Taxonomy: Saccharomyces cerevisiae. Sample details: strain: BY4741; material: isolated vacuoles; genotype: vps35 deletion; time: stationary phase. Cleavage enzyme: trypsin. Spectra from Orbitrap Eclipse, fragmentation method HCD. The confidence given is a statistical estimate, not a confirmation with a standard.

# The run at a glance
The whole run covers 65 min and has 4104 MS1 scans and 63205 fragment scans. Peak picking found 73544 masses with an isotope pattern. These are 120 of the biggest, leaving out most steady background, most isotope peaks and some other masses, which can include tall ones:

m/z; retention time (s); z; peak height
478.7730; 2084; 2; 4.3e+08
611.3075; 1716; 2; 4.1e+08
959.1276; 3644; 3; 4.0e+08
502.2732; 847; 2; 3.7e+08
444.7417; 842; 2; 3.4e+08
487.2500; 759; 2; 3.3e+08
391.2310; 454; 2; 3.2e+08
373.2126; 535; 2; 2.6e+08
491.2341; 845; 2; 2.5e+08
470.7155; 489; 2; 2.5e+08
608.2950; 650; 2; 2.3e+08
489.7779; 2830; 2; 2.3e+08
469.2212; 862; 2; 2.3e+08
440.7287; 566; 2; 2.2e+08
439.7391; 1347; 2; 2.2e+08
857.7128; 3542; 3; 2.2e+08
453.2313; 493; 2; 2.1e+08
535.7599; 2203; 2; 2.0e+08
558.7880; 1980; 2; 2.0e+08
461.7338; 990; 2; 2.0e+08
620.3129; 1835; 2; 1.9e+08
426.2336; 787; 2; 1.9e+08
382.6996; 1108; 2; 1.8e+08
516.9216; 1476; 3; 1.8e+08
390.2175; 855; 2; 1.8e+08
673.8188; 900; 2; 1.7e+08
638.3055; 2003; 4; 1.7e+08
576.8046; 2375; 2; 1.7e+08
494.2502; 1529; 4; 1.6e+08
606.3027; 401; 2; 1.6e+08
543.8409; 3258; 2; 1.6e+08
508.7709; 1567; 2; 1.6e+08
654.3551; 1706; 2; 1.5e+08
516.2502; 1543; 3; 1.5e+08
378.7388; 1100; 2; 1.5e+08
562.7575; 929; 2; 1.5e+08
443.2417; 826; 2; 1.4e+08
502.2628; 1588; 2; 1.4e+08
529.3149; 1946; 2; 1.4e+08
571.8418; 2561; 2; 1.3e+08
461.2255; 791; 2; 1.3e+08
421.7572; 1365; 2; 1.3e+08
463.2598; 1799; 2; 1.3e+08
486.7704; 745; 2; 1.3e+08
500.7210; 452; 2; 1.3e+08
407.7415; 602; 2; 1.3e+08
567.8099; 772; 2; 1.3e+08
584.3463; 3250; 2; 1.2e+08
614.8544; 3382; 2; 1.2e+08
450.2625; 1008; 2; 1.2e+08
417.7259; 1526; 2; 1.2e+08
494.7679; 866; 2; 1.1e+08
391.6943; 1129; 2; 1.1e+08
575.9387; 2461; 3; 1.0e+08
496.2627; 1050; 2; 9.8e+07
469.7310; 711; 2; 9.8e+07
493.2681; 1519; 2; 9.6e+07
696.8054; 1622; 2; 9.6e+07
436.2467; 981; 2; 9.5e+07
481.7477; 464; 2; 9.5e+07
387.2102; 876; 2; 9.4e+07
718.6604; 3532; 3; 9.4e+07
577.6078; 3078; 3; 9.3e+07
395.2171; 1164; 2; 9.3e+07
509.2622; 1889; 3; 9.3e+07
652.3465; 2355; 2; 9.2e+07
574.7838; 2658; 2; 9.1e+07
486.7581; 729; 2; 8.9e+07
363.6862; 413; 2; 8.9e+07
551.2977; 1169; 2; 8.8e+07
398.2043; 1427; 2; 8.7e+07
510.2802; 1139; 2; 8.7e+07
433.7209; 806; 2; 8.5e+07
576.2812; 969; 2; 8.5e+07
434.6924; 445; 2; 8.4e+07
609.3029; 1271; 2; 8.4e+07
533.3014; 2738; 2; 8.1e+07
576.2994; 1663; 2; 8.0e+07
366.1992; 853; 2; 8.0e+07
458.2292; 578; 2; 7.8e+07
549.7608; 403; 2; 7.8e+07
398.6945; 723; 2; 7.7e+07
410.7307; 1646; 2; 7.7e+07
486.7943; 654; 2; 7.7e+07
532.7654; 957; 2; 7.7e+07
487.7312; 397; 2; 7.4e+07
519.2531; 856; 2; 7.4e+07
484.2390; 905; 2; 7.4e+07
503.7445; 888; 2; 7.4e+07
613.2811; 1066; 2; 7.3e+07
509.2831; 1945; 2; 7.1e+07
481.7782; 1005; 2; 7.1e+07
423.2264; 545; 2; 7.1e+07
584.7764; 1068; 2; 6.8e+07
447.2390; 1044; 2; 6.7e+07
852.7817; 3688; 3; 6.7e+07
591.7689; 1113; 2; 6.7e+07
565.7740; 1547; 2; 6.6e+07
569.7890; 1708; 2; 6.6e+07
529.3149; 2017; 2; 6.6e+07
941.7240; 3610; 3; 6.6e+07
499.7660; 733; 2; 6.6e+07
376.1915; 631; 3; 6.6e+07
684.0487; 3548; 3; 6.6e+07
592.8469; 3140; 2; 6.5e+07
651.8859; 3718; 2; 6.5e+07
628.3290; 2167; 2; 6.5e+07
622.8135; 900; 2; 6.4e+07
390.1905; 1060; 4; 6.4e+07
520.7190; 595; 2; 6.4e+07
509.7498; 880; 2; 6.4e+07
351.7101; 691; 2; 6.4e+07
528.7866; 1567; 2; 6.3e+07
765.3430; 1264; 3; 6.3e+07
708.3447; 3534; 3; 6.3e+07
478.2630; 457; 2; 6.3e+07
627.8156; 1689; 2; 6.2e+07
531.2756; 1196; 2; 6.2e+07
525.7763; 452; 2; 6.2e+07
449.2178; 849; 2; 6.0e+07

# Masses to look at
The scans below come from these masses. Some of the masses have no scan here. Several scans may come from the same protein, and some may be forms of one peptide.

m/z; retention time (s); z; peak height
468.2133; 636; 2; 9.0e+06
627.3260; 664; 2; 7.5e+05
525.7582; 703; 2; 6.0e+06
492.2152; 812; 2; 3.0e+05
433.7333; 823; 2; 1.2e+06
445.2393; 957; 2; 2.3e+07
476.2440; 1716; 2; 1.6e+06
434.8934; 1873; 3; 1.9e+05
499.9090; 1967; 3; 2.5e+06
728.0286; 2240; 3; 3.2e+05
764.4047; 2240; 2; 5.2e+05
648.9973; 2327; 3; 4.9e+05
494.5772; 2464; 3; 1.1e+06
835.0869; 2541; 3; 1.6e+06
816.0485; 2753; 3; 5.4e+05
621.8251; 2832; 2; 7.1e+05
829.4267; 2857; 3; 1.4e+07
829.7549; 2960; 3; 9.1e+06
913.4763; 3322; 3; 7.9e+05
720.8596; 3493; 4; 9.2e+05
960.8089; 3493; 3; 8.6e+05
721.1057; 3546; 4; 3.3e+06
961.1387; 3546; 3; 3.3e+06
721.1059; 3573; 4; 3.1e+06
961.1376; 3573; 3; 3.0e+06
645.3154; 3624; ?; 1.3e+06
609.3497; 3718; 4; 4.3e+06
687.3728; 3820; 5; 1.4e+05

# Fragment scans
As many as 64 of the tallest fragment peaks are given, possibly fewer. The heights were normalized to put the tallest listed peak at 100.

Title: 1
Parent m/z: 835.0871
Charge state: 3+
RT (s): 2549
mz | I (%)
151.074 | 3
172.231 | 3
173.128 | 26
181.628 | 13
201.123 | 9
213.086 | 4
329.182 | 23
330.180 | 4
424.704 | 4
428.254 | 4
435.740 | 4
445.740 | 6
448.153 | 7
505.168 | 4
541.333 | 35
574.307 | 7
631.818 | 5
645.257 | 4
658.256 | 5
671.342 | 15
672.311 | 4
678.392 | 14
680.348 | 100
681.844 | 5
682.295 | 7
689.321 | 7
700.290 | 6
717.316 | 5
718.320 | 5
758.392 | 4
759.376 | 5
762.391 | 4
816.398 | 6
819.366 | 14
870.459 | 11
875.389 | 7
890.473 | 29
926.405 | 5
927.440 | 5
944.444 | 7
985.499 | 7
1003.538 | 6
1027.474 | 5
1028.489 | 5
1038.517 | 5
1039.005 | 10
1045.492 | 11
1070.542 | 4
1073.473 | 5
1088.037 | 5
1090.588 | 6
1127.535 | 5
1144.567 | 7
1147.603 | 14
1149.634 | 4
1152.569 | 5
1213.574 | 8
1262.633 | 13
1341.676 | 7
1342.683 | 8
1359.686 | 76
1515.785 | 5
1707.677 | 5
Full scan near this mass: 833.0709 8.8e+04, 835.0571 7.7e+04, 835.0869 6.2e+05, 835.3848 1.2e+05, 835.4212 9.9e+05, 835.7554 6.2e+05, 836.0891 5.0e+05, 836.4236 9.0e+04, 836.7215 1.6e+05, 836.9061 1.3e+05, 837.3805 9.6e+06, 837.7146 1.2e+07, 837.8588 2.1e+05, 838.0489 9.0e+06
Fragment ions: y5 (541.333), y6 +H (678.392), y8 +PD (890.473), y8²⁺ (445.740), y10 +SL (1090.588), y11 +G (1147.603), y11²⁺ (574.307), y12 +N[+0.9840] (1262.633), y12²⁺ (631.818), y13 +P (1359.686), y13²⁺ (680.348), y15 +GV (1515.785), y15²⁺ (758.392), y20²⁺ (1038.517), y21²⁺ +V (1088.037), b2 +TV (201.123), b3 +Q (329.182), b4 +V (428.254), b6 +NM[+15.9949] (689.321), b8 +GE (875.389), b10 +LG (1045.492), b11 +V (1144.567), y13-H2O (1341.676), y13-H2O²⁺ (671.342), y17-H2O²⁺ (870.459), b10-H2O (1027.474), b11-NH3 (1127.535), a2 (173.128), int PN[+0.9840] (213.086), y13-H2O M+1 (1342.683)
Leading candidate: TVQVNM[+15.9949]GELGVPN[+0.9840]GSLPDHPPTVK [99%]
From: Medium-chain fatty acid ethyl ester synthase/esterase 2 (EHT1, P38295)

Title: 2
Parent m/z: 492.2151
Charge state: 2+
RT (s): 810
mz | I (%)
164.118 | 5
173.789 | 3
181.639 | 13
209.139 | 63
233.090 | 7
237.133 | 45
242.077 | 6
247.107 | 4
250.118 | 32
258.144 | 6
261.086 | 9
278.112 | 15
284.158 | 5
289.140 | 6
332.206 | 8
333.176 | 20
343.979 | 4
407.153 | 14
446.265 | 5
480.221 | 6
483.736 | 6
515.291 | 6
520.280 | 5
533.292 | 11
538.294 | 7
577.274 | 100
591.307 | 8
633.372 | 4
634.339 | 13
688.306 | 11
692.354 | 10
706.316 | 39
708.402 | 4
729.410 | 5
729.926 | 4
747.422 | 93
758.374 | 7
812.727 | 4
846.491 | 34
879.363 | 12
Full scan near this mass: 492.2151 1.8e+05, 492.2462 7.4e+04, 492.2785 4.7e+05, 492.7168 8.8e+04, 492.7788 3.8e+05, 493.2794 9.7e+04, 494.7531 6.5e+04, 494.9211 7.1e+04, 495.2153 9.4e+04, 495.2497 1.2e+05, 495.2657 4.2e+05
Fragment ions: y4 (480.221), y5 +P (577.274), y5²⁺ (289.140), y6 +E (706.316), b2 +NY (278.112), b3 +E (407.153), y6-H2O (688.306), b2-NH3 (261.086), a2 (250.118)
Leading candidate: NYEPSMSR [90%]
From: Uncharacterized protein YHR202W (YHR202W, P38887)
Likely also present: HVLTSIGEK/2 at m/z 492.28, with b2 (237.133), y3 (333.176), y5 (533.292), b5 (538.294), y6 (634.339), b7 (708.402), y7 (747.422), y8 (846.491)

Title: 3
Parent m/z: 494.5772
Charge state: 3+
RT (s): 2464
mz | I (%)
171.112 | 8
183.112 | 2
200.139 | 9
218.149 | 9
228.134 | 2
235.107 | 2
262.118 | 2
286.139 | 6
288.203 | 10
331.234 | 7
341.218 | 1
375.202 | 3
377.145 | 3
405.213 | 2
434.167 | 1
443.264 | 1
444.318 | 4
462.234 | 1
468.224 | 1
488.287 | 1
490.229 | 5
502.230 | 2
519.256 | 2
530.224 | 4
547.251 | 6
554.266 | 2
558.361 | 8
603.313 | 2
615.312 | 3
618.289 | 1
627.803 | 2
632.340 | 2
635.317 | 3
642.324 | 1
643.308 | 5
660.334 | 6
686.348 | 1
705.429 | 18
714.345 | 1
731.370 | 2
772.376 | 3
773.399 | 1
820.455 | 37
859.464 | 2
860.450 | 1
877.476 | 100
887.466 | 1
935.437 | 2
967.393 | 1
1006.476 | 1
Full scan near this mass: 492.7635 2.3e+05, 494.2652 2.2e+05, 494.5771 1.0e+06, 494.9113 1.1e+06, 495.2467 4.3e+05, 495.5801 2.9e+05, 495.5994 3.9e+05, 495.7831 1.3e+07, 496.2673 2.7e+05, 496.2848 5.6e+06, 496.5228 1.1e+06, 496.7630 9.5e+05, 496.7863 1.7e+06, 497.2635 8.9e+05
Fragment ions: y2 +IR (288.203), y5 +TMD (635.317), y6 +H (772.376), y7 +Y (935.437), y7²⁺ (468.224), y8 +A (1006.476), y9²⁺ +T (554.266), y10²⁺ +F (627.803), b2 +NL (228.134), b3 +F (375.202), y5-NH3 (618.289), a2 (200.139)
Leading candidate: NLFTAYHTMDIR [90%]
From: Medium-chain fatty acid ethyl ester synthase/esterase 2 (EHT1, P38295)

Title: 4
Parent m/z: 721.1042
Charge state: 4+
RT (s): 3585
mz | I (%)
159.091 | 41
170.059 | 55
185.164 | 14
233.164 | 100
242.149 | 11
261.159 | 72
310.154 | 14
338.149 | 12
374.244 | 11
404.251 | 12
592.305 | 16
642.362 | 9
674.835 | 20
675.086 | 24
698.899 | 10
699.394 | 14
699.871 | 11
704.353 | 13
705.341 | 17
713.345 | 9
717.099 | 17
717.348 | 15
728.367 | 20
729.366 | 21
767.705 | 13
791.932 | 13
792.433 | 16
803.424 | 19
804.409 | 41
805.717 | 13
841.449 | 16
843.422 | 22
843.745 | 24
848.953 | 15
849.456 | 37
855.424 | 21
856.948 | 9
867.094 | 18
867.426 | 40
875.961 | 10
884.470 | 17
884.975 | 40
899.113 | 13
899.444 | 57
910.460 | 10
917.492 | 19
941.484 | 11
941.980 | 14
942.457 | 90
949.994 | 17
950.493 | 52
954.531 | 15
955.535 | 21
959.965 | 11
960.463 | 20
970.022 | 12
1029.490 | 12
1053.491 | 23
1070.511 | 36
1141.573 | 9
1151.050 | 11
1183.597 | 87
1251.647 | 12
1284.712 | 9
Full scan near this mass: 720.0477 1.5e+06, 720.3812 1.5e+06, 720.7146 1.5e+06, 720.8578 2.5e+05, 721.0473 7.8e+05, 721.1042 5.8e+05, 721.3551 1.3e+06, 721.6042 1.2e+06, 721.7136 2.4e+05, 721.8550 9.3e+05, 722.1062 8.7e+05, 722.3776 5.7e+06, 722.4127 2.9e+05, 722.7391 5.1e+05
Fragment ions: y4 (404.251), y7 +GEN[+0.9840] (705.341), y8 +V (804.409), y9 +I (917.492), y11 +SH (1141.573), y14²⁺ +GTV (699.871), y18²⁺ (959.965), y25³⁺ (899.113), imm. W (159.091), y18²⁺ M+1 (960.463)
Leading candidate: WPAINPFHWGYNGTVSHIVGEN[+0.9840]GSIK [85%] or anything else [15%]
From: Medium-chain fatty acid ethyl ester synthase/esterase 2 (EHT1, P38295)

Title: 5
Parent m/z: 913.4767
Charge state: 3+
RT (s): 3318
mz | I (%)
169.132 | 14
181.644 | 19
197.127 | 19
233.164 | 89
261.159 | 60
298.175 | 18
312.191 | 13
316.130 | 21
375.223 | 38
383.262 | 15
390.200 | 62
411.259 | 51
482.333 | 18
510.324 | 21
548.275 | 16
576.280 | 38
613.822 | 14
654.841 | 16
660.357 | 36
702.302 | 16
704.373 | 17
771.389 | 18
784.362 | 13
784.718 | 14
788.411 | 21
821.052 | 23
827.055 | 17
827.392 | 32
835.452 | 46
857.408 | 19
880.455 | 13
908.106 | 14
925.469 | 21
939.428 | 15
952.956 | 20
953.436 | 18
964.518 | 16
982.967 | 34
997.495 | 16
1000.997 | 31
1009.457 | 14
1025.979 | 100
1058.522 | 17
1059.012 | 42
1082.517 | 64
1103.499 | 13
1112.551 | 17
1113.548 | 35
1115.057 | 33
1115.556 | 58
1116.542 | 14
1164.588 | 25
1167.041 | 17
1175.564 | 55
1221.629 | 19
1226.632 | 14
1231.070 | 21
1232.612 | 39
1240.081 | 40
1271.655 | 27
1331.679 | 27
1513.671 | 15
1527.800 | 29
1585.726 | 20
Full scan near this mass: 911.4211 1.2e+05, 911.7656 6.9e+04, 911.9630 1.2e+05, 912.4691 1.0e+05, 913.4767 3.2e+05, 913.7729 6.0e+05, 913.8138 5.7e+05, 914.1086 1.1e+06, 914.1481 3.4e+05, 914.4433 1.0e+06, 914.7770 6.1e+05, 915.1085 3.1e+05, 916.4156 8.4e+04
Fragment ions: y3 +VEK (375.223), y7 (835.452), y11 (1232.612), y12 +V (1331.679), y14 +PV (1527.800), y18²⁺ (1000.997), y20²⁺ +IN[+0.9840] (1115.057), y21²⁺ +V (1164.588), y23²⁺ +TL (1271.655), y24³⁺ +P (880.455), b2 +VP (197.127), b3 +T (298.175), b4 +L (411.259), b5 +V (510.324), b12²⁺ (654.841), b13²⁺ +V (704.373), a2 (169.132), a4 (383.262), a5 (482.333), int PTL (312.191), y20²⁺ M+1 (1115.556)
Leading candidate: VPTLVIN[+0.9840]SRDDPVVGPDQPYSIVEK [98%]
From: Medium-chain fatty acid ethyl ester synthase/esterase 2 (EHT1, P38295)

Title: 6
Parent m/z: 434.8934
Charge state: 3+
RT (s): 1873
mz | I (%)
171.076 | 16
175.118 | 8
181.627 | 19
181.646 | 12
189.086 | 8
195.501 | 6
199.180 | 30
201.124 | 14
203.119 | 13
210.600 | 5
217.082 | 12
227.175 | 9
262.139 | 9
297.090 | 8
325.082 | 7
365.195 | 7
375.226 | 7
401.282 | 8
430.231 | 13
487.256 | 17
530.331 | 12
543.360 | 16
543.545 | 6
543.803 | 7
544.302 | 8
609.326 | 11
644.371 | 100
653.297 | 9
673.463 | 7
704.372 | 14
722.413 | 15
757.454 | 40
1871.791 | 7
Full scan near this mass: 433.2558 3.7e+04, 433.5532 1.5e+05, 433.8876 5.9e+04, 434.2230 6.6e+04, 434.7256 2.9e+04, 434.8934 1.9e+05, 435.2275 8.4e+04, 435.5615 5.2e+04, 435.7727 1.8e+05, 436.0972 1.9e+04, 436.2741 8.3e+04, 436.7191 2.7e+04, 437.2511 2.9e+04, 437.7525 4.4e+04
Fragment ions: y2 +DK (262.139), y3 +L (375.226), y5 +AY (609.326), y6 +L (722.413), y7²⁺ +H (430.231), y9²⁺ +GG (487.256), y10²⁺ +L (543.803), b2 +TD (217.082), a2 (189.086), int LGGH (365.195), y10²⁺ M+1 (544.302)
Leading candidate: TDLGGHLAYLDK [99%]
From: Medium-chain fatty acid ethyl ester synthase/esterase 2 (EHT1, P38295)

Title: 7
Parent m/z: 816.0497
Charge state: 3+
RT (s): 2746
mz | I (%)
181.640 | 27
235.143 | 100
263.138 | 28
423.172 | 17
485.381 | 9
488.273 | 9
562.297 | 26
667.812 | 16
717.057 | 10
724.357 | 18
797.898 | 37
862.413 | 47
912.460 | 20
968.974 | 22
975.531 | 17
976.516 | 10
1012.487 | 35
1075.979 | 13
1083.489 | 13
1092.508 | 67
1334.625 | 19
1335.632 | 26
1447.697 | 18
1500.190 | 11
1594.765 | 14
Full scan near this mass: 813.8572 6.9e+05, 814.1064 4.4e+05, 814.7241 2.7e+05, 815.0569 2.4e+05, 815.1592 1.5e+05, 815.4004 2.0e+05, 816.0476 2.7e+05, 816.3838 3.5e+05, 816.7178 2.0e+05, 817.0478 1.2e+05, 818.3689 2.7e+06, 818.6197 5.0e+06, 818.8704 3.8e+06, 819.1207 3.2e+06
Fragment ions: y5 (562.297), y9 (975.531), y9²⁺ (488.273), y12 +EDD (1334.625), y12²⁺ (667.812), y13 +I (1447.697), y13²⁺ (724.357), y14 +F (1594.765), y14²⁺ (797.898), y15²⁺ +E (862.413), y17²⁺ +NV (968.974), y18²⁺ +S (1012.487), y19²⁺ +C[+57.0215] (1092.508), b2 +YV (263.138), b3 +C[+57.0215] (423.172), y19-H2O²⁺ (1083.489), a2 (235.143), y12 M+1 (1335.632)
Leading candidate: YVC[+57.0215]SNVEFIEDDGTRVPFGNK [90%]
From: Uncharacterized protein YHR202W (YHR202W, P38887)

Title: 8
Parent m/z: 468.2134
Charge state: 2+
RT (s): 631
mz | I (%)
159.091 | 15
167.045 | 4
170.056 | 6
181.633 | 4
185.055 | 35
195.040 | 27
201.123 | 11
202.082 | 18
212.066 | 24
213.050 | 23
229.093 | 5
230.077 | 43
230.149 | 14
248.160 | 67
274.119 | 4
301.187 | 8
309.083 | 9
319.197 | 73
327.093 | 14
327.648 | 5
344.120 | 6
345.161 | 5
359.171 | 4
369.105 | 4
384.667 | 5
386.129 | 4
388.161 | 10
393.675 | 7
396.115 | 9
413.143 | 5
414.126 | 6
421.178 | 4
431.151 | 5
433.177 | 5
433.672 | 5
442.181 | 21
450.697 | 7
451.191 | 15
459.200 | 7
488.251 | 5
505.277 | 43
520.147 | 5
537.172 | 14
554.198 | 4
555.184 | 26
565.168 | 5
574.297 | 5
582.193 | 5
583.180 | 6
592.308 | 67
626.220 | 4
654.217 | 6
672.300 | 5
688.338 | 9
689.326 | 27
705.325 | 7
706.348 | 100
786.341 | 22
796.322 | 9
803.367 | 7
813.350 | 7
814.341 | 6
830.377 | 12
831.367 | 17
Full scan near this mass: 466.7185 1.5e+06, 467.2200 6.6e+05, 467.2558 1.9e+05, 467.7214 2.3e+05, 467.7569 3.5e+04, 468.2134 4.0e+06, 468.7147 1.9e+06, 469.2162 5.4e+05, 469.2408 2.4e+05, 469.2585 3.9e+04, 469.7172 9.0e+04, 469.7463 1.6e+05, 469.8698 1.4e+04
Fragment ions: y2 +TK (248.160), y3 +A (319.197), y4 +W (505.277), y5 +S (592.308), y6 +N (706.348), b2 +DN (230.077), b3 +N (344.120), b4 +S (431.151), y2-H2O (230.149), y3-H2O (301.187), y4-NH3 (488.251), y5-H2O (574.297), y6-H2O (688.338), y6-NH3 (689.326), y7-NH3 (803.367), b2-H2O (212.066), b2-NH3 (213.050), b3-NH3 (327.093), b4-H2O (413.143), b4-NH3 (414.126), a2 (202.082), int NN (229.093), int SW (274.119), int WAT (359.171), int NSW (388.161), int NSWA (459.200), imm. W (159.091)
Leading candidate: DNNSWATK [99%]
From: Medium-chain fatty acid ethyl ester synthase/esterase 2 (EHT1, P38295)

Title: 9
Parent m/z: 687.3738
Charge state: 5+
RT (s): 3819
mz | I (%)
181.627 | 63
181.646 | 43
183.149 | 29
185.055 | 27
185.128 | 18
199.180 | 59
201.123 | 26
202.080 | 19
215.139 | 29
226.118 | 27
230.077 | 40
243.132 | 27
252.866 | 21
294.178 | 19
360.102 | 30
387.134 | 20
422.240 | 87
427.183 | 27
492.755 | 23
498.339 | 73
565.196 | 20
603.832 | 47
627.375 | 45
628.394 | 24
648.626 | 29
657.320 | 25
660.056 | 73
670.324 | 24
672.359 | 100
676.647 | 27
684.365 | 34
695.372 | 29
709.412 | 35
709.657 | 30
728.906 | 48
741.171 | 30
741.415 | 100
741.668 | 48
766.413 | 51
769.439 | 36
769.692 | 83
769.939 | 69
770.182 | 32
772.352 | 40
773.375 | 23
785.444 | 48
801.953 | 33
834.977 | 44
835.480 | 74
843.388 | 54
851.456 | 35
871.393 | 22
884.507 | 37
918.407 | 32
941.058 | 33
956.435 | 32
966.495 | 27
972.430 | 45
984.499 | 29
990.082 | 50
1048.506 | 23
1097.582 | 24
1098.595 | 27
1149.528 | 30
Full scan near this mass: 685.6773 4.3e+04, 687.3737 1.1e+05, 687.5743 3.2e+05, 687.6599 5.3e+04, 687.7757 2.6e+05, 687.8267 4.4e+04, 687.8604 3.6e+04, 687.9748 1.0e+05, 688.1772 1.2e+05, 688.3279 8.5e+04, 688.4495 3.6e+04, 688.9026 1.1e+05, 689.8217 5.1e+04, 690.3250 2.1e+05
Fragment ions: y4 (498.339), y5 +E (627.375), y12²⁺ (603.832), y13²⁺ +H (672.359), y14²⁺ +L (728.906), y15²⁺ +I (785.444), y16²⁺ +V (834.977), y17²⁺ +V (884.507), y18²⁺ +L (941.058), y19³⁺ +P (660.056), b2 +DN (230.077), a2 (202.080), y16²⁺ M+1 (835.480)
Leading candidate: DNELEELREVDLPLVVILHGLAGGSHEPIIR [90%]
From: Medium-chain fatty acid ethyl ester synthase/esterase 2 (EHT1, P38295)

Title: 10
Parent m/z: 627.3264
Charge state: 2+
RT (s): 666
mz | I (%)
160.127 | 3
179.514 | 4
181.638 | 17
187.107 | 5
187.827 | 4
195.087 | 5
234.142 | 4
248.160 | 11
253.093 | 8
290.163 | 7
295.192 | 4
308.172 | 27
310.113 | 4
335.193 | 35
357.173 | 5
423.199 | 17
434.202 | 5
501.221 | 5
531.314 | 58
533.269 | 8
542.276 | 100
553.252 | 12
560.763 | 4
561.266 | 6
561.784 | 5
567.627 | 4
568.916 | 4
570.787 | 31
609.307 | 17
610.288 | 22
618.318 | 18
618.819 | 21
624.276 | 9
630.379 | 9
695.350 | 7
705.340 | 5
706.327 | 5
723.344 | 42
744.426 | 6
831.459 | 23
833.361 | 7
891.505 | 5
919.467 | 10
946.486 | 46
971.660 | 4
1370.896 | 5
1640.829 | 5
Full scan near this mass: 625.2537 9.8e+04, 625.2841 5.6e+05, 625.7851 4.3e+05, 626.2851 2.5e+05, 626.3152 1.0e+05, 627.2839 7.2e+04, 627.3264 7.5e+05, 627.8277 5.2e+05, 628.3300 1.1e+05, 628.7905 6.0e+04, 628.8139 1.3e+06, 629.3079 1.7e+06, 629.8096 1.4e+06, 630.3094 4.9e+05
Fragment ions: y2 +TK (248.160), y3 +S (335.193), y5 +PV (531.314), y6 +V (630.379), y7 +N (744.426), y8 +S (831.459), y9 +D (946.486), y10²⁺ +H (542.276), y11²⁺ +G (570.787), b3 +LGH (308.172), b4 +D (423.199), b6 +SN (624.276), b7 +V (723.344), b9 +PV (919.467), y10-H2O²⁺ (533.269), y11-H2O²⁺ (561.784), b3-H2O (290.163), a7 (695.350), precursor-H2O²⁺ (618.318), precursor-NH3²⁺ (618.819), int VS (187.107), int GH (195.087), int HD (253.093), int GHD (310.113)
Leading candidate: LGHDSNVPVSTK [99%]
From: Uncharacterized protein YHR202W (YHR202W, P38887)

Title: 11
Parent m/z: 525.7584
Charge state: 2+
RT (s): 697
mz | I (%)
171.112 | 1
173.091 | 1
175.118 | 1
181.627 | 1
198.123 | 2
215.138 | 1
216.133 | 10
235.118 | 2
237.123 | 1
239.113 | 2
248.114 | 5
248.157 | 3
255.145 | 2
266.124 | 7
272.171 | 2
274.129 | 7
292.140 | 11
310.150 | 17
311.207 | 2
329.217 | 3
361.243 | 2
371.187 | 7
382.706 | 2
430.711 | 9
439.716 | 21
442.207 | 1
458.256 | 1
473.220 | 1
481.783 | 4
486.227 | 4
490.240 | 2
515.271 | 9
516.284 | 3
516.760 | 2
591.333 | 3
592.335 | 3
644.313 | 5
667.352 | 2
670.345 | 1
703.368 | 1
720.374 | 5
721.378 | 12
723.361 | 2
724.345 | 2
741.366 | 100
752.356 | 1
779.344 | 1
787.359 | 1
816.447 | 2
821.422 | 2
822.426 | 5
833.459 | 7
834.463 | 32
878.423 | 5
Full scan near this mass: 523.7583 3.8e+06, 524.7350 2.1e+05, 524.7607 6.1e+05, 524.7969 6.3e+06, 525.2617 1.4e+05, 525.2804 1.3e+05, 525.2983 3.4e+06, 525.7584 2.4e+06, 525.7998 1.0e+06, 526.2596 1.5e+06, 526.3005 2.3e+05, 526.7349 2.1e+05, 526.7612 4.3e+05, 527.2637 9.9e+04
Fragment ions: y1 +R (175.118), y2 +P (272.171), y4 +GW (515.271), y5 +E (644.313), y6 +P (741.366), y6²⁺ (371.187), y7 +H (878.423), y7²⁺ (439.716), y8²⁺ +T (490.240), b2 +AT (173.091), b3 +H (310.150), b7 (779.344), y2-NH3 (255.145), y6-H2O (723.361), y6-NH3 (724.345), y7-H2O²⁺ (430.711), b3-H2O (292.140), int HP (235.118), int TH (239.113)
Leading candidate: ATHPEGWPR [99%]
From: Medium-chain fatty acid ethyl ester synthase/esterase 2 (EHT1, P38295)

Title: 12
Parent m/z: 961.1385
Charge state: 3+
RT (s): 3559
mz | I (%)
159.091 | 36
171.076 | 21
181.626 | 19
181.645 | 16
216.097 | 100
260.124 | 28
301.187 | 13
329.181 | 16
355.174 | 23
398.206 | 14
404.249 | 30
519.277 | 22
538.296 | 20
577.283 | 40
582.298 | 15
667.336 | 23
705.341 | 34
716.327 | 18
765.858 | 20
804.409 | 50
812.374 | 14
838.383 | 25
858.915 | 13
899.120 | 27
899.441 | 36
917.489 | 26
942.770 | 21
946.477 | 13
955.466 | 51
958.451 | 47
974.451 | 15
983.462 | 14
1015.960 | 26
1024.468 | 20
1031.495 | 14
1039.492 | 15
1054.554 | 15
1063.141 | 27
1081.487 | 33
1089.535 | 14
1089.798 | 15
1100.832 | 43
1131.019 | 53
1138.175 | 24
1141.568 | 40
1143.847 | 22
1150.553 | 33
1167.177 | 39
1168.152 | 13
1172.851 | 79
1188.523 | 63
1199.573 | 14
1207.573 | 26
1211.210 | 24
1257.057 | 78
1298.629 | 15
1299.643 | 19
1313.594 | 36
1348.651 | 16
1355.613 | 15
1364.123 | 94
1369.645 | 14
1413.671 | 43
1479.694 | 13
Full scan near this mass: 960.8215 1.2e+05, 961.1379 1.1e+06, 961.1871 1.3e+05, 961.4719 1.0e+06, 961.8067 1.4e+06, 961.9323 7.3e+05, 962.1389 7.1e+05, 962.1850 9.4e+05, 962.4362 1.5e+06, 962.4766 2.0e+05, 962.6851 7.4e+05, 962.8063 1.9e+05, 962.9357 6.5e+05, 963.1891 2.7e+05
The same neutral mass as scan 4, in a different charge state and at about the same time. The peaks in common include scan 4's y4, y7, y8, y9 and y11.
Fragment ions: y4 (404.249), y5 +N[+0.9840] (519.277), y7 +GE (705.341), y8 +V (804.409), y9 +I (917.489), y10 +H (1054.554), y11 +S (1141.568), y21²⁺ (1150.553), y22²⁺ +N (1207.573), y24²⁺ +AI (1299.643), b3 +WPA (355.174), b5 +IN (582.298), b11 (1369.645), b18²⁺ (1039.492), b14-H2O²⁺ (812.374), b17-NH3²⁺ (974.451), precursor-NH3³⁺ (955.466), imm. W (159.091)
Leading candidate: WPAINPFHWGYNGTVSHIVGEN[+0.9840]GSIK [90%]
From: Medium-chain fatty acid ethyl ester synthase/esterase 2 (EHT1, P38295)

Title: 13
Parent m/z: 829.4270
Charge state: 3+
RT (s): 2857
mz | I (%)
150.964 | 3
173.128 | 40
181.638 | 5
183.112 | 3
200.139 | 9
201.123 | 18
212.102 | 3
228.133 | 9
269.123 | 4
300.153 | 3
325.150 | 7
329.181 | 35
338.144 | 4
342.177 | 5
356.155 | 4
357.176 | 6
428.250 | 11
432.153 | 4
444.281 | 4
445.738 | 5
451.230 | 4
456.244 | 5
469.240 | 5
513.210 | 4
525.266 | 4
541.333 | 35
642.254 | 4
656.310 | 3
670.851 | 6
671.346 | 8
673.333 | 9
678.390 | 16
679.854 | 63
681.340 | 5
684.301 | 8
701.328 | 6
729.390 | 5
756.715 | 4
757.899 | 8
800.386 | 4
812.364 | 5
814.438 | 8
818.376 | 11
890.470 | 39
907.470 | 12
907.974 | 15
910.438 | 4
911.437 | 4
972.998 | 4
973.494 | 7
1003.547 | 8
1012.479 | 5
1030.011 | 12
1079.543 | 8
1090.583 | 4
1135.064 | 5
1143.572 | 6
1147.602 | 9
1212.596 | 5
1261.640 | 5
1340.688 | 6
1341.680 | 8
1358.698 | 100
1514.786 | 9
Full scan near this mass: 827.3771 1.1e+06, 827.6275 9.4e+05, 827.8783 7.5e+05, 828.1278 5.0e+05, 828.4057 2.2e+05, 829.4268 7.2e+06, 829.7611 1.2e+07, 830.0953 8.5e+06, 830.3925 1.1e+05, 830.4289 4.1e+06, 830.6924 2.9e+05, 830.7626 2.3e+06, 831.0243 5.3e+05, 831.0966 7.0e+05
Against scan 1, the neutral mass is about 16.98 Da lighter. Shared peaks include scan 1's b3, b4, y5, y6, y8, y8²⁺, y10 and y11. Shifted by that mass, divided by the ion's charge: that scan's y20²⁺ to 1030.011, y21²⁺ to 1079.543.
Fragment ions: y4 (444.281), y5 +P (541.333), y6 +H (678.390), y8 +PD (890.470), y8²⁺ (445.738), y9 +L (1003.547), y10 +S (1090.583), y11 +G (1147.602), y12 +N (1261.640), y13 +P (1358.698), y13²⁺ (679.854), y14²⁺ +V (729.390), y15 +G (1514.786), y15²⁺ (757.899), y16²⁺ +L (814.438), y18²⁺ +GE (907.470), y19²⁺ +M (972.998), y20²⁺ +N (1030.011), y21²⁺ +V (1079.543), y22²⁺ +Q (1143.572), b2 +TV (201.123), b3 +Q (329.181), b4 +V (428.250), b6 +NM (673.333), y13-H2O (1340.688), y13-NH3 (1341.680), y13-H2O²⁺ (670.851), y13-NH3²⁺ (671.346), y22-NH3²⁺ (1135.064), b2-H2O (183.112), b5-NH3 (525.266), b6-NH3 (656.310), b10-NH3 (1012.479), a2 (173.128), int VQ-CO (200.139), int PN (212.102), int VQ (228.133), int PNG (269.123), int GEL (300.153), int QVN (342.177), int PNGS (356.155), int GELG (357.176), int NMGE (432.153), int PNGSL (469.240), y18²⁺ M+1 (907.974), y19²⁺ M+1 (973.494)
Leading candidate: TVQVNMGELGVPNGSLPDHPPTVK [99%]
From: Medium-chain fatty acid ethyl ester synthase/esterase 2 (EHT1, P38295)

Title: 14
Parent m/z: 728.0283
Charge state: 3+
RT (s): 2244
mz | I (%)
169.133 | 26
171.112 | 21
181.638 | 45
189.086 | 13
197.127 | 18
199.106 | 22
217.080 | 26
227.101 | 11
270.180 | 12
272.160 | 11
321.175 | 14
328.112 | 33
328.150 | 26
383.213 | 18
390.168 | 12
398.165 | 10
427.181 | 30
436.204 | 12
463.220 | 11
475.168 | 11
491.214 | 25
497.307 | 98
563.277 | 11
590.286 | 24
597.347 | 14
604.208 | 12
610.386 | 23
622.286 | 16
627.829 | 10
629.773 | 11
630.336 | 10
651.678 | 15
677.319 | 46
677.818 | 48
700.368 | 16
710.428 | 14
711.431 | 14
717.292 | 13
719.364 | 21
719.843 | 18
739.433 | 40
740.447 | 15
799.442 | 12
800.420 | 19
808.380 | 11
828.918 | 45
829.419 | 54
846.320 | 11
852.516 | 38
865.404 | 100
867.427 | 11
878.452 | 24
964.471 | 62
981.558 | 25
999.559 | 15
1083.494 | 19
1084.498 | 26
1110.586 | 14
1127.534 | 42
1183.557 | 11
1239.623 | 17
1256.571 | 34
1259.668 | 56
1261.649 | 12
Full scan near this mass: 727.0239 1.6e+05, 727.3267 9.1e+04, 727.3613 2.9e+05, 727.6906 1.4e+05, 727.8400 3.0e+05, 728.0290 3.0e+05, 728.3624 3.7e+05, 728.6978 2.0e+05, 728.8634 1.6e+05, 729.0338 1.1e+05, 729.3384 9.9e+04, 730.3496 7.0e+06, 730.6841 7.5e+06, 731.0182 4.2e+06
Fragment ions: y5 (700.368), y6 +V (799.442), y8 +SI (999.559), y10 +PY (1259.668), y10²⁺ (630.336), y13²⁺ +PDQ (800.420), y14²⁺ +G (828.918), y15²⁺ +V (878.452), b3 +DDP (328.112), b4 +V (427.181), y8-H2O (981.558), y14²⁺ M+1 (829.419)
Leading candidate: DDPVVGPDQPYSIVEK[+57.0215]NPR [35%] or anything else [65%]
From: Medium-chain fatty acid ethyl ester synthase/esterase 2 (EHT1, P38295), if the peptide is right

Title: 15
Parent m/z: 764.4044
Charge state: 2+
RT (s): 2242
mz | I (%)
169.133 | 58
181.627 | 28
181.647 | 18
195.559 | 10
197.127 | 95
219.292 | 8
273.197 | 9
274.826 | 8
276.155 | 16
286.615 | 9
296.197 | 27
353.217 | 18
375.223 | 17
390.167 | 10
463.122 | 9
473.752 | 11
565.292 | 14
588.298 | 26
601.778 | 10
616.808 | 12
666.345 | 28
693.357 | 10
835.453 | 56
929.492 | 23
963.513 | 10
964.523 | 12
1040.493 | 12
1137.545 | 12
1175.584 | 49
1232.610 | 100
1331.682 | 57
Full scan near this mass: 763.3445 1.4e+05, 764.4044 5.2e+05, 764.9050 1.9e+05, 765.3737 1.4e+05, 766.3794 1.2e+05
Relative to scan 5, the neutral mass is about 1210.61 Da lighter. Recurring here: that scan's y3, y7, y11 and y12. Moved by the same mass, divided by the ion's charge: that scan's y23²⁺ to 666.345 (y12²⁺ here).
Fragment ions: y2 +EK (276.155), y3 +V (375.223), y7 (835.453), y8 +Q (963.513), y10 +PD (1175.584), y10²⁺ (588.298), y11 +G (1232.610), y11²⁺ (616.808), y12 +V (1331.682), y12²⁺ (666.345), b2 +PV (197.127), b3 +V (296.197), b4 +G (353.217), b6 +PD (565.292), b7 +Q (693.357), b10 +PYS (1040.493), y8-NH3²⁺ (473.752), a2 (169.133), y8 M+1 (964.523)
Leading candidate: PVVGPDQPYSIVEK [99%]
From: Medium-chain fatty acid ethyl ester synthase/esterase 2 (EHT1, P38295)

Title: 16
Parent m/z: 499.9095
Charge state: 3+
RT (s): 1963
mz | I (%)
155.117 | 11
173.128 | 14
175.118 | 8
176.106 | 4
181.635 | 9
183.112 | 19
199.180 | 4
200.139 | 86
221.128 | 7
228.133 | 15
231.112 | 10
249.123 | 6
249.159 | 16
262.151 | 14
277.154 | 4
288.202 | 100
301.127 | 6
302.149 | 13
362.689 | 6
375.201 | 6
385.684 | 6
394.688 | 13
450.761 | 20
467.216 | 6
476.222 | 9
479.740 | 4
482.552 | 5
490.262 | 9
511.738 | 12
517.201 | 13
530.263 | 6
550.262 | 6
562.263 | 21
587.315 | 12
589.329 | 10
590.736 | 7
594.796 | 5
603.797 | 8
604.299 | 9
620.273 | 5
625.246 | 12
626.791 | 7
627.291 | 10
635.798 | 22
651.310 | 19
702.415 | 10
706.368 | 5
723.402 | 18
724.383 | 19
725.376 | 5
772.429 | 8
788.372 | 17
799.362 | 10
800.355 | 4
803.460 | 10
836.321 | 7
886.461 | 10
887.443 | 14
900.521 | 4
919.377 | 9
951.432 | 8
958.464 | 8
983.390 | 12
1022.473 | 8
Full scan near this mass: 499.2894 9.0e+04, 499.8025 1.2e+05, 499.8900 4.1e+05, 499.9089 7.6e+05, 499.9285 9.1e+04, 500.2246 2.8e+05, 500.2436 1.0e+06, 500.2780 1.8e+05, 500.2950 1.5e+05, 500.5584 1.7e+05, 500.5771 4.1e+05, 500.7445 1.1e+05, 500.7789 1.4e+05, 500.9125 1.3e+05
Against scan 3, the neutral mass is about 16.00 Da heavier. Shared peaks include that scan's b2, b3 and y2. Moved by the same mass, divided by the ion's charge: scan 3's y5 to 651.310, y6 to 788.372, y7 to 951.432, y7²⁺ to 476.222, y8 to 1022.473.
Fragment ions: y1 +R (175.118), y2 +I (288.202), y4 +M[+15.9949]D (550.262), y5 +T (651.310), y6 +H (788.372), y6²⁺ (394.688), y7 +Y (951.432), y7²⁺ (476.222), y8 +A (1022.473), y8²⁺ (511.738), y9²⁺ +T (562.263), y10²⁺ +F (635.798), b2 +NL (228.133), b3 +F (375.201), y5-CH4SO (587.315), y6-CH4SO²⁺ (362.689), y6-H2O²⁺ (385.684), y7-H2O²⁺ (467.216), y8-CH4SO²⁺ (479.740), y10-CH4SO²⁺ (603.797), y10-H2O²⁺ (626.791), b5-NH3 (530.263), a2 (200.139), int FT-CO (221.128), int FT-H2O (231.112), int FT (249.123), int YH (301.127), y10-CH4SO²⁺ M+1 (604.299), y10-H2O²⁺ M+1 (627.291)
Leading candidate: NLFTAYHTM[+15.9949]DIR [99%]
From: Medium-chain fatty acid ethyl ester synthase/esterase 2 (EHT1, P38295)

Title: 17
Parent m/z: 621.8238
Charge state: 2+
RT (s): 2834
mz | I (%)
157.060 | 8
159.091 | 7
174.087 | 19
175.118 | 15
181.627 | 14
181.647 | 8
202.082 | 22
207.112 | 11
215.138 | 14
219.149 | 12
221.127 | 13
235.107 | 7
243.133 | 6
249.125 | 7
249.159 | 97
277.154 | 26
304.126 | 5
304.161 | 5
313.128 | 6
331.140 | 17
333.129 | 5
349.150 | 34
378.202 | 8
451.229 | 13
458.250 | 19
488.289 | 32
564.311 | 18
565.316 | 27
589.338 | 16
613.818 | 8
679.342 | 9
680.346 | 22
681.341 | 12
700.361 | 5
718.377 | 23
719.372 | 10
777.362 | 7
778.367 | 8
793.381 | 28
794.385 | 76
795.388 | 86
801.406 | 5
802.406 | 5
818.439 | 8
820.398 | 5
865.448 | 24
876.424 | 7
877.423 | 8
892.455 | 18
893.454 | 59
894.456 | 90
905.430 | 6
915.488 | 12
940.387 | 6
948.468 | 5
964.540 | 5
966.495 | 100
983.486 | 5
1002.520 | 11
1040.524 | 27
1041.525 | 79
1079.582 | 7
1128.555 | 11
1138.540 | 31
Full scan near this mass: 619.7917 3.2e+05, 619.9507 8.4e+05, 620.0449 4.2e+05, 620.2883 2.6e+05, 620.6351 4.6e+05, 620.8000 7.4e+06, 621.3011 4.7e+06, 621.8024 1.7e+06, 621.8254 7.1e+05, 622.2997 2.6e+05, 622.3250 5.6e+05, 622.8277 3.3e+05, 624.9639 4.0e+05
Fragment ions: y4 (488.289), y5 +T (589.338), y6 +E (718.377), y7 +F (865.448), y8 +T (966.495), y9 +I (1079.582), b2 +YI (277.154), b3 +T (378.202), a2 (249.159)
Leading candidate: YITFETPIMK [99%]
From: Uncharacterized protein YHR202W (YHR202W, P38887)

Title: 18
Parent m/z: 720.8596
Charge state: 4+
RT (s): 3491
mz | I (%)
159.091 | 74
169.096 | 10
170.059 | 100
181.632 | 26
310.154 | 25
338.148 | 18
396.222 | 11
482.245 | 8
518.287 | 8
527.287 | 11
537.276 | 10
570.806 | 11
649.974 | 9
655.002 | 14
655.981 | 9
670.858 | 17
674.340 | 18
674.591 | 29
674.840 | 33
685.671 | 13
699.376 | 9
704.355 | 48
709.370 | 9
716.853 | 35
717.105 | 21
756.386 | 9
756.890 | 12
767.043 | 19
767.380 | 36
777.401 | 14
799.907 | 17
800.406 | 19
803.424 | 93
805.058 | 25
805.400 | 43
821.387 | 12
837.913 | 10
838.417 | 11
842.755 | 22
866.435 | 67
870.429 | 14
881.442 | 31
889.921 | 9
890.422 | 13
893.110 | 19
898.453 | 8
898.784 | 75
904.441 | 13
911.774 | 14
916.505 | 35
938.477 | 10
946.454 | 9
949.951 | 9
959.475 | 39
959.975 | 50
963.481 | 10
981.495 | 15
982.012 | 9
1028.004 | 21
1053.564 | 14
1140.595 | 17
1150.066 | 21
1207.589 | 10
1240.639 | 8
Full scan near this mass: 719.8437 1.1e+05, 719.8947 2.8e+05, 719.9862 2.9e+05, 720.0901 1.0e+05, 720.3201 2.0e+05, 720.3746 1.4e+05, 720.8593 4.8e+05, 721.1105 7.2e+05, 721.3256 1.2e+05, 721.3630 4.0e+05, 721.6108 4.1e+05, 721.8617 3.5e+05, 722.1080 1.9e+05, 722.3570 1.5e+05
Relative to scan 4, this peptide measures about 0.98 Da lighter. Shifted by that mass, divided by the ion's charge: scan 4's y7 to 704.355, y8 to 803.424, y9 to 916.505, y11 to 1140.595, y14²⁺ to 699.376.
Fragment ions: y5 (518.287), y7 +GE (704.355), y8 +V (803.424), y9 +I (916.505), y10 +H (1053.564), y10²⁺ (527.287), y11 +S (1140.595), y11²⁺ (570.806), y13²⁺ +TV (670.858), y14²⁺ +G (699.376), y15²⁺ +N (756.386), y16²⁺ +Y (837.913), y17²⁺ +G (866.435), y18²⁺ +W (959.475), y19²⁺ +H (1028.004), y19³⁺ (685.671), y21²⁺ +PF (1150.066), y21³⁺ (767.043), y22³⁺ +N (805.058), y23³⁺ +I (842.755), y25³⁺ +PA (898.784), y25⁴⁺ (674.340), b8 (963.481), b8²⁺ (482.245), b14²⁺ (821.387), b8-NH3 (946.454), int PA (169.096), int PAIN (396.222), imm. W (159.091), y25⁴⁺ M+1 (674.591), y25⁴⁺ M+2 (674.840), y15²⁺ M+1 (756.890), y21³⁺ M+1 (767.380), y16²⁺ M+1 (838.417), y18²⁺ M+1 (959.975)
Leading candidate: WPAINPFHWGYNGTVSHIVGENGSIK [99%]
From: Medium-chain fatty acid ethyl ester synthase/esterase 2 (EHT1, P38295)

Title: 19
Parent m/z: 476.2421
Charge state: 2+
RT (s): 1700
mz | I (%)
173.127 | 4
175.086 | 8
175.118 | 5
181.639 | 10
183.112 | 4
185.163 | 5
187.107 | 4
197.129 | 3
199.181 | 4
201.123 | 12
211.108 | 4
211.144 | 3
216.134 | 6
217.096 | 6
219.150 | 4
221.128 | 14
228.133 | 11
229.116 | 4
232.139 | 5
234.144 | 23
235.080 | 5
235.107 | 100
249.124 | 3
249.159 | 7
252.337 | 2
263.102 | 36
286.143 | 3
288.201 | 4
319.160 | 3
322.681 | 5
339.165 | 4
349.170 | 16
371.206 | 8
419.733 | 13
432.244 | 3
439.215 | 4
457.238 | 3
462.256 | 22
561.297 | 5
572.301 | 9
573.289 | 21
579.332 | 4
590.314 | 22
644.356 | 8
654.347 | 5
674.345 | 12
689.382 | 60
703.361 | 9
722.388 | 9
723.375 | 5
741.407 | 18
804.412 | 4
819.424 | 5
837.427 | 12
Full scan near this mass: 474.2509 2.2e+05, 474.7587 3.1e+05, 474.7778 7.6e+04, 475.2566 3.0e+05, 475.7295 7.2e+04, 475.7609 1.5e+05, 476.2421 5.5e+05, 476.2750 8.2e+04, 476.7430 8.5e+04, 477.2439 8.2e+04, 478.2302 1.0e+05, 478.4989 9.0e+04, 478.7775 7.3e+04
Fragment ions: y2 +SK (234.144), y3 +D (349.170), y4 +L (462.256), y5 +Q (590.314), y6 +V (689.382), b2 +DF (263.102), y2-H2O (216.134), y5-H2O (572.301), y5-NH3 (573.289), y7-NH3 (819.424), a2 (235.107), int LD-CO (201.123), int VQ (228.133), int LD (229.116)
Leading candidate: DFVQLDSK [99%]
From: Uncharacterized protein YHR202W (YHR202W, P38887)

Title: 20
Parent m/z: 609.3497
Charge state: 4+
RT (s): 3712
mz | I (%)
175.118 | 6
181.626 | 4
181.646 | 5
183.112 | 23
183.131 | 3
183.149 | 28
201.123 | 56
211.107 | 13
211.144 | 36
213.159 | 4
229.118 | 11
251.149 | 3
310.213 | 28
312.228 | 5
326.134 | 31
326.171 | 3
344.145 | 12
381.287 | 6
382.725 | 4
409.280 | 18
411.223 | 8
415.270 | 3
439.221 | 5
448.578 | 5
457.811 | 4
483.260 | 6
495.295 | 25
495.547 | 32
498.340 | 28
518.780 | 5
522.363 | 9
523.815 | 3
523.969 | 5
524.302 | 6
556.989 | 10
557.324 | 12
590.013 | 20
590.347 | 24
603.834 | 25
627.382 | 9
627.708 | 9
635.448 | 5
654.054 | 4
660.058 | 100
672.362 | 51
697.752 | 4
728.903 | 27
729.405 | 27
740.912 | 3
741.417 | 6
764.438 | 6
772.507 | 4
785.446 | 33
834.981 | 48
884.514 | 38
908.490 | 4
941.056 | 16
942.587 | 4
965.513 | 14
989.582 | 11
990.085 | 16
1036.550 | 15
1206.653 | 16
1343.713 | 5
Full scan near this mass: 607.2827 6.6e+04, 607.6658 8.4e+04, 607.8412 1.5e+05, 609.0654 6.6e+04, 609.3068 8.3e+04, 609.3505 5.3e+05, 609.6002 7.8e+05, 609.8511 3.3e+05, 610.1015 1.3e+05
Against scan 9, the neutral mass is about 998.46 Da lighter. Recurring here: scan 9's y12²⁺, y13²⁺, y14²⁺, y15²⁺, y16²⁺, y17²⁺, y18²⁺ and y19³⁺.
Fragment ions: y1 +R (175.118), y4 +PII (498.340), y5 +E (627.382), y6 +H (764.438), y6²⁺ (382.725), y8 +GS (908.490), y9 +G (965.513), y9²⁺ (483.260), y10 +A (1036.550), y10²⁺ (518.780), y12 +GL (1206.653), y12²⁺ (603.834), y13 +H (1343.713), y13²⁺ (672.362), y13³⁺ (448.578), y14²⁺ +L (728.903), y15²⁺ +I (785.446), y15³⁺ (523.969), y16²⁺ +V (834.981), y16³⁺ (556.989), y17²⁺ +V (884.514), y17³⁺ (590.013), y18²⁺ +L (941.056), y18³⁺ (627.708), y19²⁺ +P (989.582), y19³⁺ (660.058), y20³⁺ +L (697.752), b2 +EV (229.118), b3 +D (344.145), b2-H2O (211.107), b3-H2O (326.134), b4-H2O (439.221), a2 (201.123), int LP-CO (183.149), int LP (211.144), int LV (213.159), int LH (251.149), int PLV (310.213), int LVV (312.228), int DLP (326.171), int PLVV (409.280), int PLVVI (522.363), int PLVVIL (635.448), y15³⁺ M+1 (524.302), y16³⁺ M+1 (557.324), y17³⁺ M+1 (590.347), y14²⁺ M+1 (729.405), y19²⁺ M+1 (990.085)
Leading candidate: EVDLPLVVILHGLAGGSHEPIIR [99%]
From: Medium-chain fatty acid ethyl ester synthase/esterase 2 (EHT1, P38295)

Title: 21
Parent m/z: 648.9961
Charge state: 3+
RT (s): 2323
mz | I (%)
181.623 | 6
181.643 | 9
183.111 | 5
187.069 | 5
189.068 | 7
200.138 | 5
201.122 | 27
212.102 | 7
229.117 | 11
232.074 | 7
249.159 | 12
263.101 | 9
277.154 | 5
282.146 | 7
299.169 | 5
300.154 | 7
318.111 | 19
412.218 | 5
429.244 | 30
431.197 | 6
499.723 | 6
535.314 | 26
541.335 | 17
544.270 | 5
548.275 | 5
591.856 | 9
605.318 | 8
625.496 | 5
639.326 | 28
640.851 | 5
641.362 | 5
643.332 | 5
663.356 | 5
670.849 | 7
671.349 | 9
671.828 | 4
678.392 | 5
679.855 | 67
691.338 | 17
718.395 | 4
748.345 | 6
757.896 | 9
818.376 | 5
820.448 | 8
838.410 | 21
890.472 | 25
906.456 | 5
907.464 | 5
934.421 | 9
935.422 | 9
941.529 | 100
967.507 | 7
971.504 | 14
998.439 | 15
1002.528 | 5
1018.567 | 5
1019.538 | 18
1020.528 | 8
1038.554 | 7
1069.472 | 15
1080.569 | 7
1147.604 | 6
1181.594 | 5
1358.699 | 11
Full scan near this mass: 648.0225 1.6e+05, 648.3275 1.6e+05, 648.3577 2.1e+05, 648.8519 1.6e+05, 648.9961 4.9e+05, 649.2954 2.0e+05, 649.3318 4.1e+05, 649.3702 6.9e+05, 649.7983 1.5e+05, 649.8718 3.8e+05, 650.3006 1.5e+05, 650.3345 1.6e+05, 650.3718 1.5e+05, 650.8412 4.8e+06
Against scan 13, the neutral mass is about 541.29 Da lighter. Shared peaks include that scan's y5, y6, y8, y11, y13, y13²⁺, y15²⁺ and y18²⁺.
Fragment ions: y5 (541.335), y6 +H (678.392), y8 +PD (890.472), y11 +GSL (1147.604), y13 +PN (1358.699), y13²⁺ (679.855), y15²⁺ +GV (757.896), y18²⁺ +GEL (907.464), y18³⁺ (605.318), b2 +MG (189.068), b3 +E (318.111), b4 +L (431.197), y13-H2O²⁺ (670.849), y13-NH3²⁺ (671.349), precursor-NH3³⁺ (643.332), int GEL-H2O (282.146), int GEL (300.154)
Leading candidate: MGELGVPNGSLPDHPPTVK [99%]
From: Medium-chain fatty acid ethyl ester synthase/esterase 2 (EHT1, P38295)

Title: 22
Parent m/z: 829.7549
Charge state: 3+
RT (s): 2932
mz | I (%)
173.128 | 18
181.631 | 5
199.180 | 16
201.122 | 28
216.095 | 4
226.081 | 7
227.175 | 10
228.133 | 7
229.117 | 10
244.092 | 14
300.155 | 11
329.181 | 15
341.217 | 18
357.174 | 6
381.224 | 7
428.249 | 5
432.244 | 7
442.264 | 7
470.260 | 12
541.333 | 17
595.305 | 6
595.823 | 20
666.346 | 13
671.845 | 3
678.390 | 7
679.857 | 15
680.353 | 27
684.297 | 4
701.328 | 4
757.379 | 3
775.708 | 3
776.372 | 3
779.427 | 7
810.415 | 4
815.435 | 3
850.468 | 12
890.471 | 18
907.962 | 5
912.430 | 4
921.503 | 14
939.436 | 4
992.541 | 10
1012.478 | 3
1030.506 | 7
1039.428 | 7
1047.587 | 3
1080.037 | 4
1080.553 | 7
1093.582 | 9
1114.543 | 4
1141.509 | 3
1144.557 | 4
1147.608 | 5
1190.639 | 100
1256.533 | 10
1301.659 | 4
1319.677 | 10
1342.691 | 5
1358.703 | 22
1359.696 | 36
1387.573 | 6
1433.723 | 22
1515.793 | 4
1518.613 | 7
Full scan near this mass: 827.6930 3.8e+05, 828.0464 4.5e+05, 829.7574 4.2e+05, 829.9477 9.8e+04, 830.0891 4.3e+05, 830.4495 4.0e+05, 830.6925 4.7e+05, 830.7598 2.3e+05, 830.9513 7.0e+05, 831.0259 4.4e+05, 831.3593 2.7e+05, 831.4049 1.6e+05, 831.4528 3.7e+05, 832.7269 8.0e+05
Compared with scan 13, the neutral mass is about 0.98 Da heavier. The peaks in common include that scan's b2, b3, b4, y5, y6, y8 and y11. Shifted by that mass, divided by the ion's charge: scan 13's y13 to 1359.696, y13²⁺ to 680.353, y15 to 1515.793, y18²⁺ to 907.962, y20²⁺ to 1030.506.
Fragment ions: y5 (541.333), y6 +H (678.390), y8 +PD (890.471), y11 +GSL (1147.608), y13 +PN[+0.9840] (1359.696), y13²⁺ (680.353), y15 +GV (1515.793), y18²⁺ +GEL (907.962), y20²⁺ +NM (1030.506), y21²⁺ +V (1080.037), b2 +TV (201.122), b3 +Q (329.181), b4 +V (428.249), b10-NH3 (1012.478), a2 (173.128), int GEL (300.155), int GELG (357.174)
Leading candidate: TVQVNMGELGVPN[+0.9840]GSLPDHPPTVK [80%] or anything else [20%]
From: Medium-chain fatty acid ethyl ester synthase/esterase 2 (EHT1, P38295), if the peptide is right

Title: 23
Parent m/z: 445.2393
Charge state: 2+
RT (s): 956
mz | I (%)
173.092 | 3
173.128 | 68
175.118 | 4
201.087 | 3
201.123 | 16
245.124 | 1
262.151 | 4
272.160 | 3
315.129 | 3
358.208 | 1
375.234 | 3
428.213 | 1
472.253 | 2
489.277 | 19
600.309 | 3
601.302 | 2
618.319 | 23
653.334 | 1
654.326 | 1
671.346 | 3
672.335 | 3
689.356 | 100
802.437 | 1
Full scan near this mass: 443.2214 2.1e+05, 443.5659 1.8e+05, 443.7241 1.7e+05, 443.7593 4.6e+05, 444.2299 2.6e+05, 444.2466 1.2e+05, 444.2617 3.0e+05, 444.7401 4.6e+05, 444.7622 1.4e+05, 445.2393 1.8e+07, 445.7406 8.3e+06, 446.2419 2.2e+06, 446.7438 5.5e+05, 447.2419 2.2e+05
Fragment ions: y1 +R (175.118), y2 +S (262.151), y3 +L (375.234), y4 +N (489.277), y5 +E (618.319), y6 +A (689.356), y7 +L (802.437), b2 +SL (201.123), b3 +A (272.160), y2-NH3 (245.124), y3-NH3 (358.208), y4-NH3 (472.253), y5-H2O (600.309), y6-H2O (671.346), y6-NH3 (672.335), a2 (173.128), int AE-CO (173.092), int AE (201.087), int AEN (315.129), int LAEN (428.213)
Leading candidate: SLAENLSR [99%]
From: Medium-chain fatty acid ethyl ester synthase/esterase 2 (EHT1, P38295)

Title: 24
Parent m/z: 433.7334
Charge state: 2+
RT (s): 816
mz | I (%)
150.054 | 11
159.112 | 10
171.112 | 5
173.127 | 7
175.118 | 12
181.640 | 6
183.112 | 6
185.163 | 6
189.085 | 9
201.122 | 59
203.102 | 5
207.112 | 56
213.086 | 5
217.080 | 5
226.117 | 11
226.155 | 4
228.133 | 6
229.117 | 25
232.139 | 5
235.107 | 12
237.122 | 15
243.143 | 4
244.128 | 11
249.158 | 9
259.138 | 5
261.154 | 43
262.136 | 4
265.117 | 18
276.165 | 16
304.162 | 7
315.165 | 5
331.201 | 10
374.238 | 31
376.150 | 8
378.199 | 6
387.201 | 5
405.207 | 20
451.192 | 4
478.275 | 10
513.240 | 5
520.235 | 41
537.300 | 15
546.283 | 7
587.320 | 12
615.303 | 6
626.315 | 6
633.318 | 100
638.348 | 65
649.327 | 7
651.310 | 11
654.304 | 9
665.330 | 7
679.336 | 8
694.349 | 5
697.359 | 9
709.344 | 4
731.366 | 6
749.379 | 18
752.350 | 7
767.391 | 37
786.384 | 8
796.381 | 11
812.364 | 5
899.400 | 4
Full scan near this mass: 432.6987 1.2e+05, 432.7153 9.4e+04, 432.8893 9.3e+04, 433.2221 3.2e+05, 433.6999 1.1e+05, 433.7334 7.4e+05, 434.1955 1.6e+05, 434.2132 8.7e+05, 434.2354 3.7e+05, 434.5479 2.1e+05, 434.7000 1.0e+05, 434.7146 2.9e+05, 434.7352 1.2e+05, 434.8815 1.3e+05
Fragment ions: y2 +NK (261.154), y3 +L (374.238), y4 +Y (537.300), y5 +T (638.348), y6 +E (767.391), b2 +VE (229.117), y2-H2O (243.143), y2-NH3 (244.128), y6-H2O (749.379), a2 (201.122), int TYL (378.199)
Leading candidate: VETYLNK [99%]
From: Uncharacterized protein YHR202W (YHR202W, P38887)

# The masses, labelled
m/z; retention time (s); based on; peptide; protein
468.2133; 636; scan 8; DNNSWATK; EHT1
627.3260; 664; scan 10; LGHDSNVPVSTK; YHR202W
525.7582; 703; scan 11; ATHPEGWPR; EHT1
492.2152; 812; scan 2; NYEPSMSR; YHR202W
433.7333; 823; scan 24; VETYLNK; YHR202W
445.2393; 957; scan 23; SLAENLSR; EHT1
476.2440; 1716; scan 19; DFVQLDSK; YHR202W
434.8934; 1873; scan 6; TDLGGHLAYLDK; EHT1
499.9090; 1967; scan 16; NLFTAYHTM[+15.9949]DIR; EHT1
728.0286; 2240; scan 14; DDPVVGPDQPYSIVEK[+57.0215]NPR (only a guess); EHT1, if the peptide is right
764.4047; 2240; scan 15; PVVGPDQPYSIVEK; EHT1
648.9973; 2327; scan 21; MGELGVPNGSLPDHPPTVK; EHT1
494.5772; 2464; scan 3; NLFTAYHTMDIR; EHT1
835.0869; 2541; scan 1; TVQVNM[+15.9949]GELGVPN[+0.9840]GSLPDHPPTVK; EHT1
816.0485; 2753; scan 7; YVC[+57.0215]SNVEFIEDDGTRVPFGNK; YHR202W
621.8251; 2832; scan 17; YITFETPIMK; YHR202W
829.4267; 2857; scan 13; TVQVNMGELGVPNGSLPDHPPTVK; EHT1
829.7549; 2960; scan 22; TVQVNMGELGVPN[+0.9840]GSLPDHPPTVK (uncertain); EHT1, if the peptide is right
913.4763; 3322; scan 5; VPTLVIN[+0.9840]SRDDPVVGPDQPYSIVEK; EHT1
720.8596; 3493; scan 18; WPAINPFHWGYNGTVSHIVGENGSIK; EHT1
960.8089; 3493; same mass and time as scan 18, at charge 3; WPAINPFHWGYNGTVSHIVGENGSIK; EHT1
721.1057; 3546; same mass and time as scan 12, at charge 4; WPAINPFHWGYNGTVSHIVGEN[+0.9840]GSIK; EHT1
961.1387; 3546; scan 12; WPAINPFHWGYNGTVSHIVGEN[+0.9840]GSIK; EHT1
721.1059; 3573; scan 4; WPAINPFHWGYNGTVSHIVGEN[+0.9840]GSIK; EHT1
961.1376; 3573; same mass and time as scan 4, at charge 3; WPAINPFHWGYNGTVSHIVGEN[+0.9840]GSIK; EHT1
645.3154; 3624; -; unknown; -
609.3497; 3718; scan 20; EVDLPLVVILHGLAGGSHEPIIR; EHT1
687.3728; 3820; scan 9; DNELEELREVDLPLVVILHGLAGGSHEPIIR; EHT1

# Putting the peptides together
- Scans 1, 3, 4, 5, 6, 8, 9, 11, 12, 13, 15, 16, 18, 20, 21 and 23: 12 peptides of Medium-chain fatty acid ethyl ester synthase/esterase 2 (EHT1, P38295). These scans cover residues 7-32, 136-144, 154-192, 215-226, 306-329, 385-409 and 418-437 of its 451 residues. Scans 14 and 22 may belong here too.
- Scans 2, 7, 10, 17, 19 and 24: 6 peptides of Uncharacterized protein YHR202W (YHR202W, P38887). These scans cover residues 157-187, 279-286, 336-347, 406-413 and 459-465 of its 602 residues.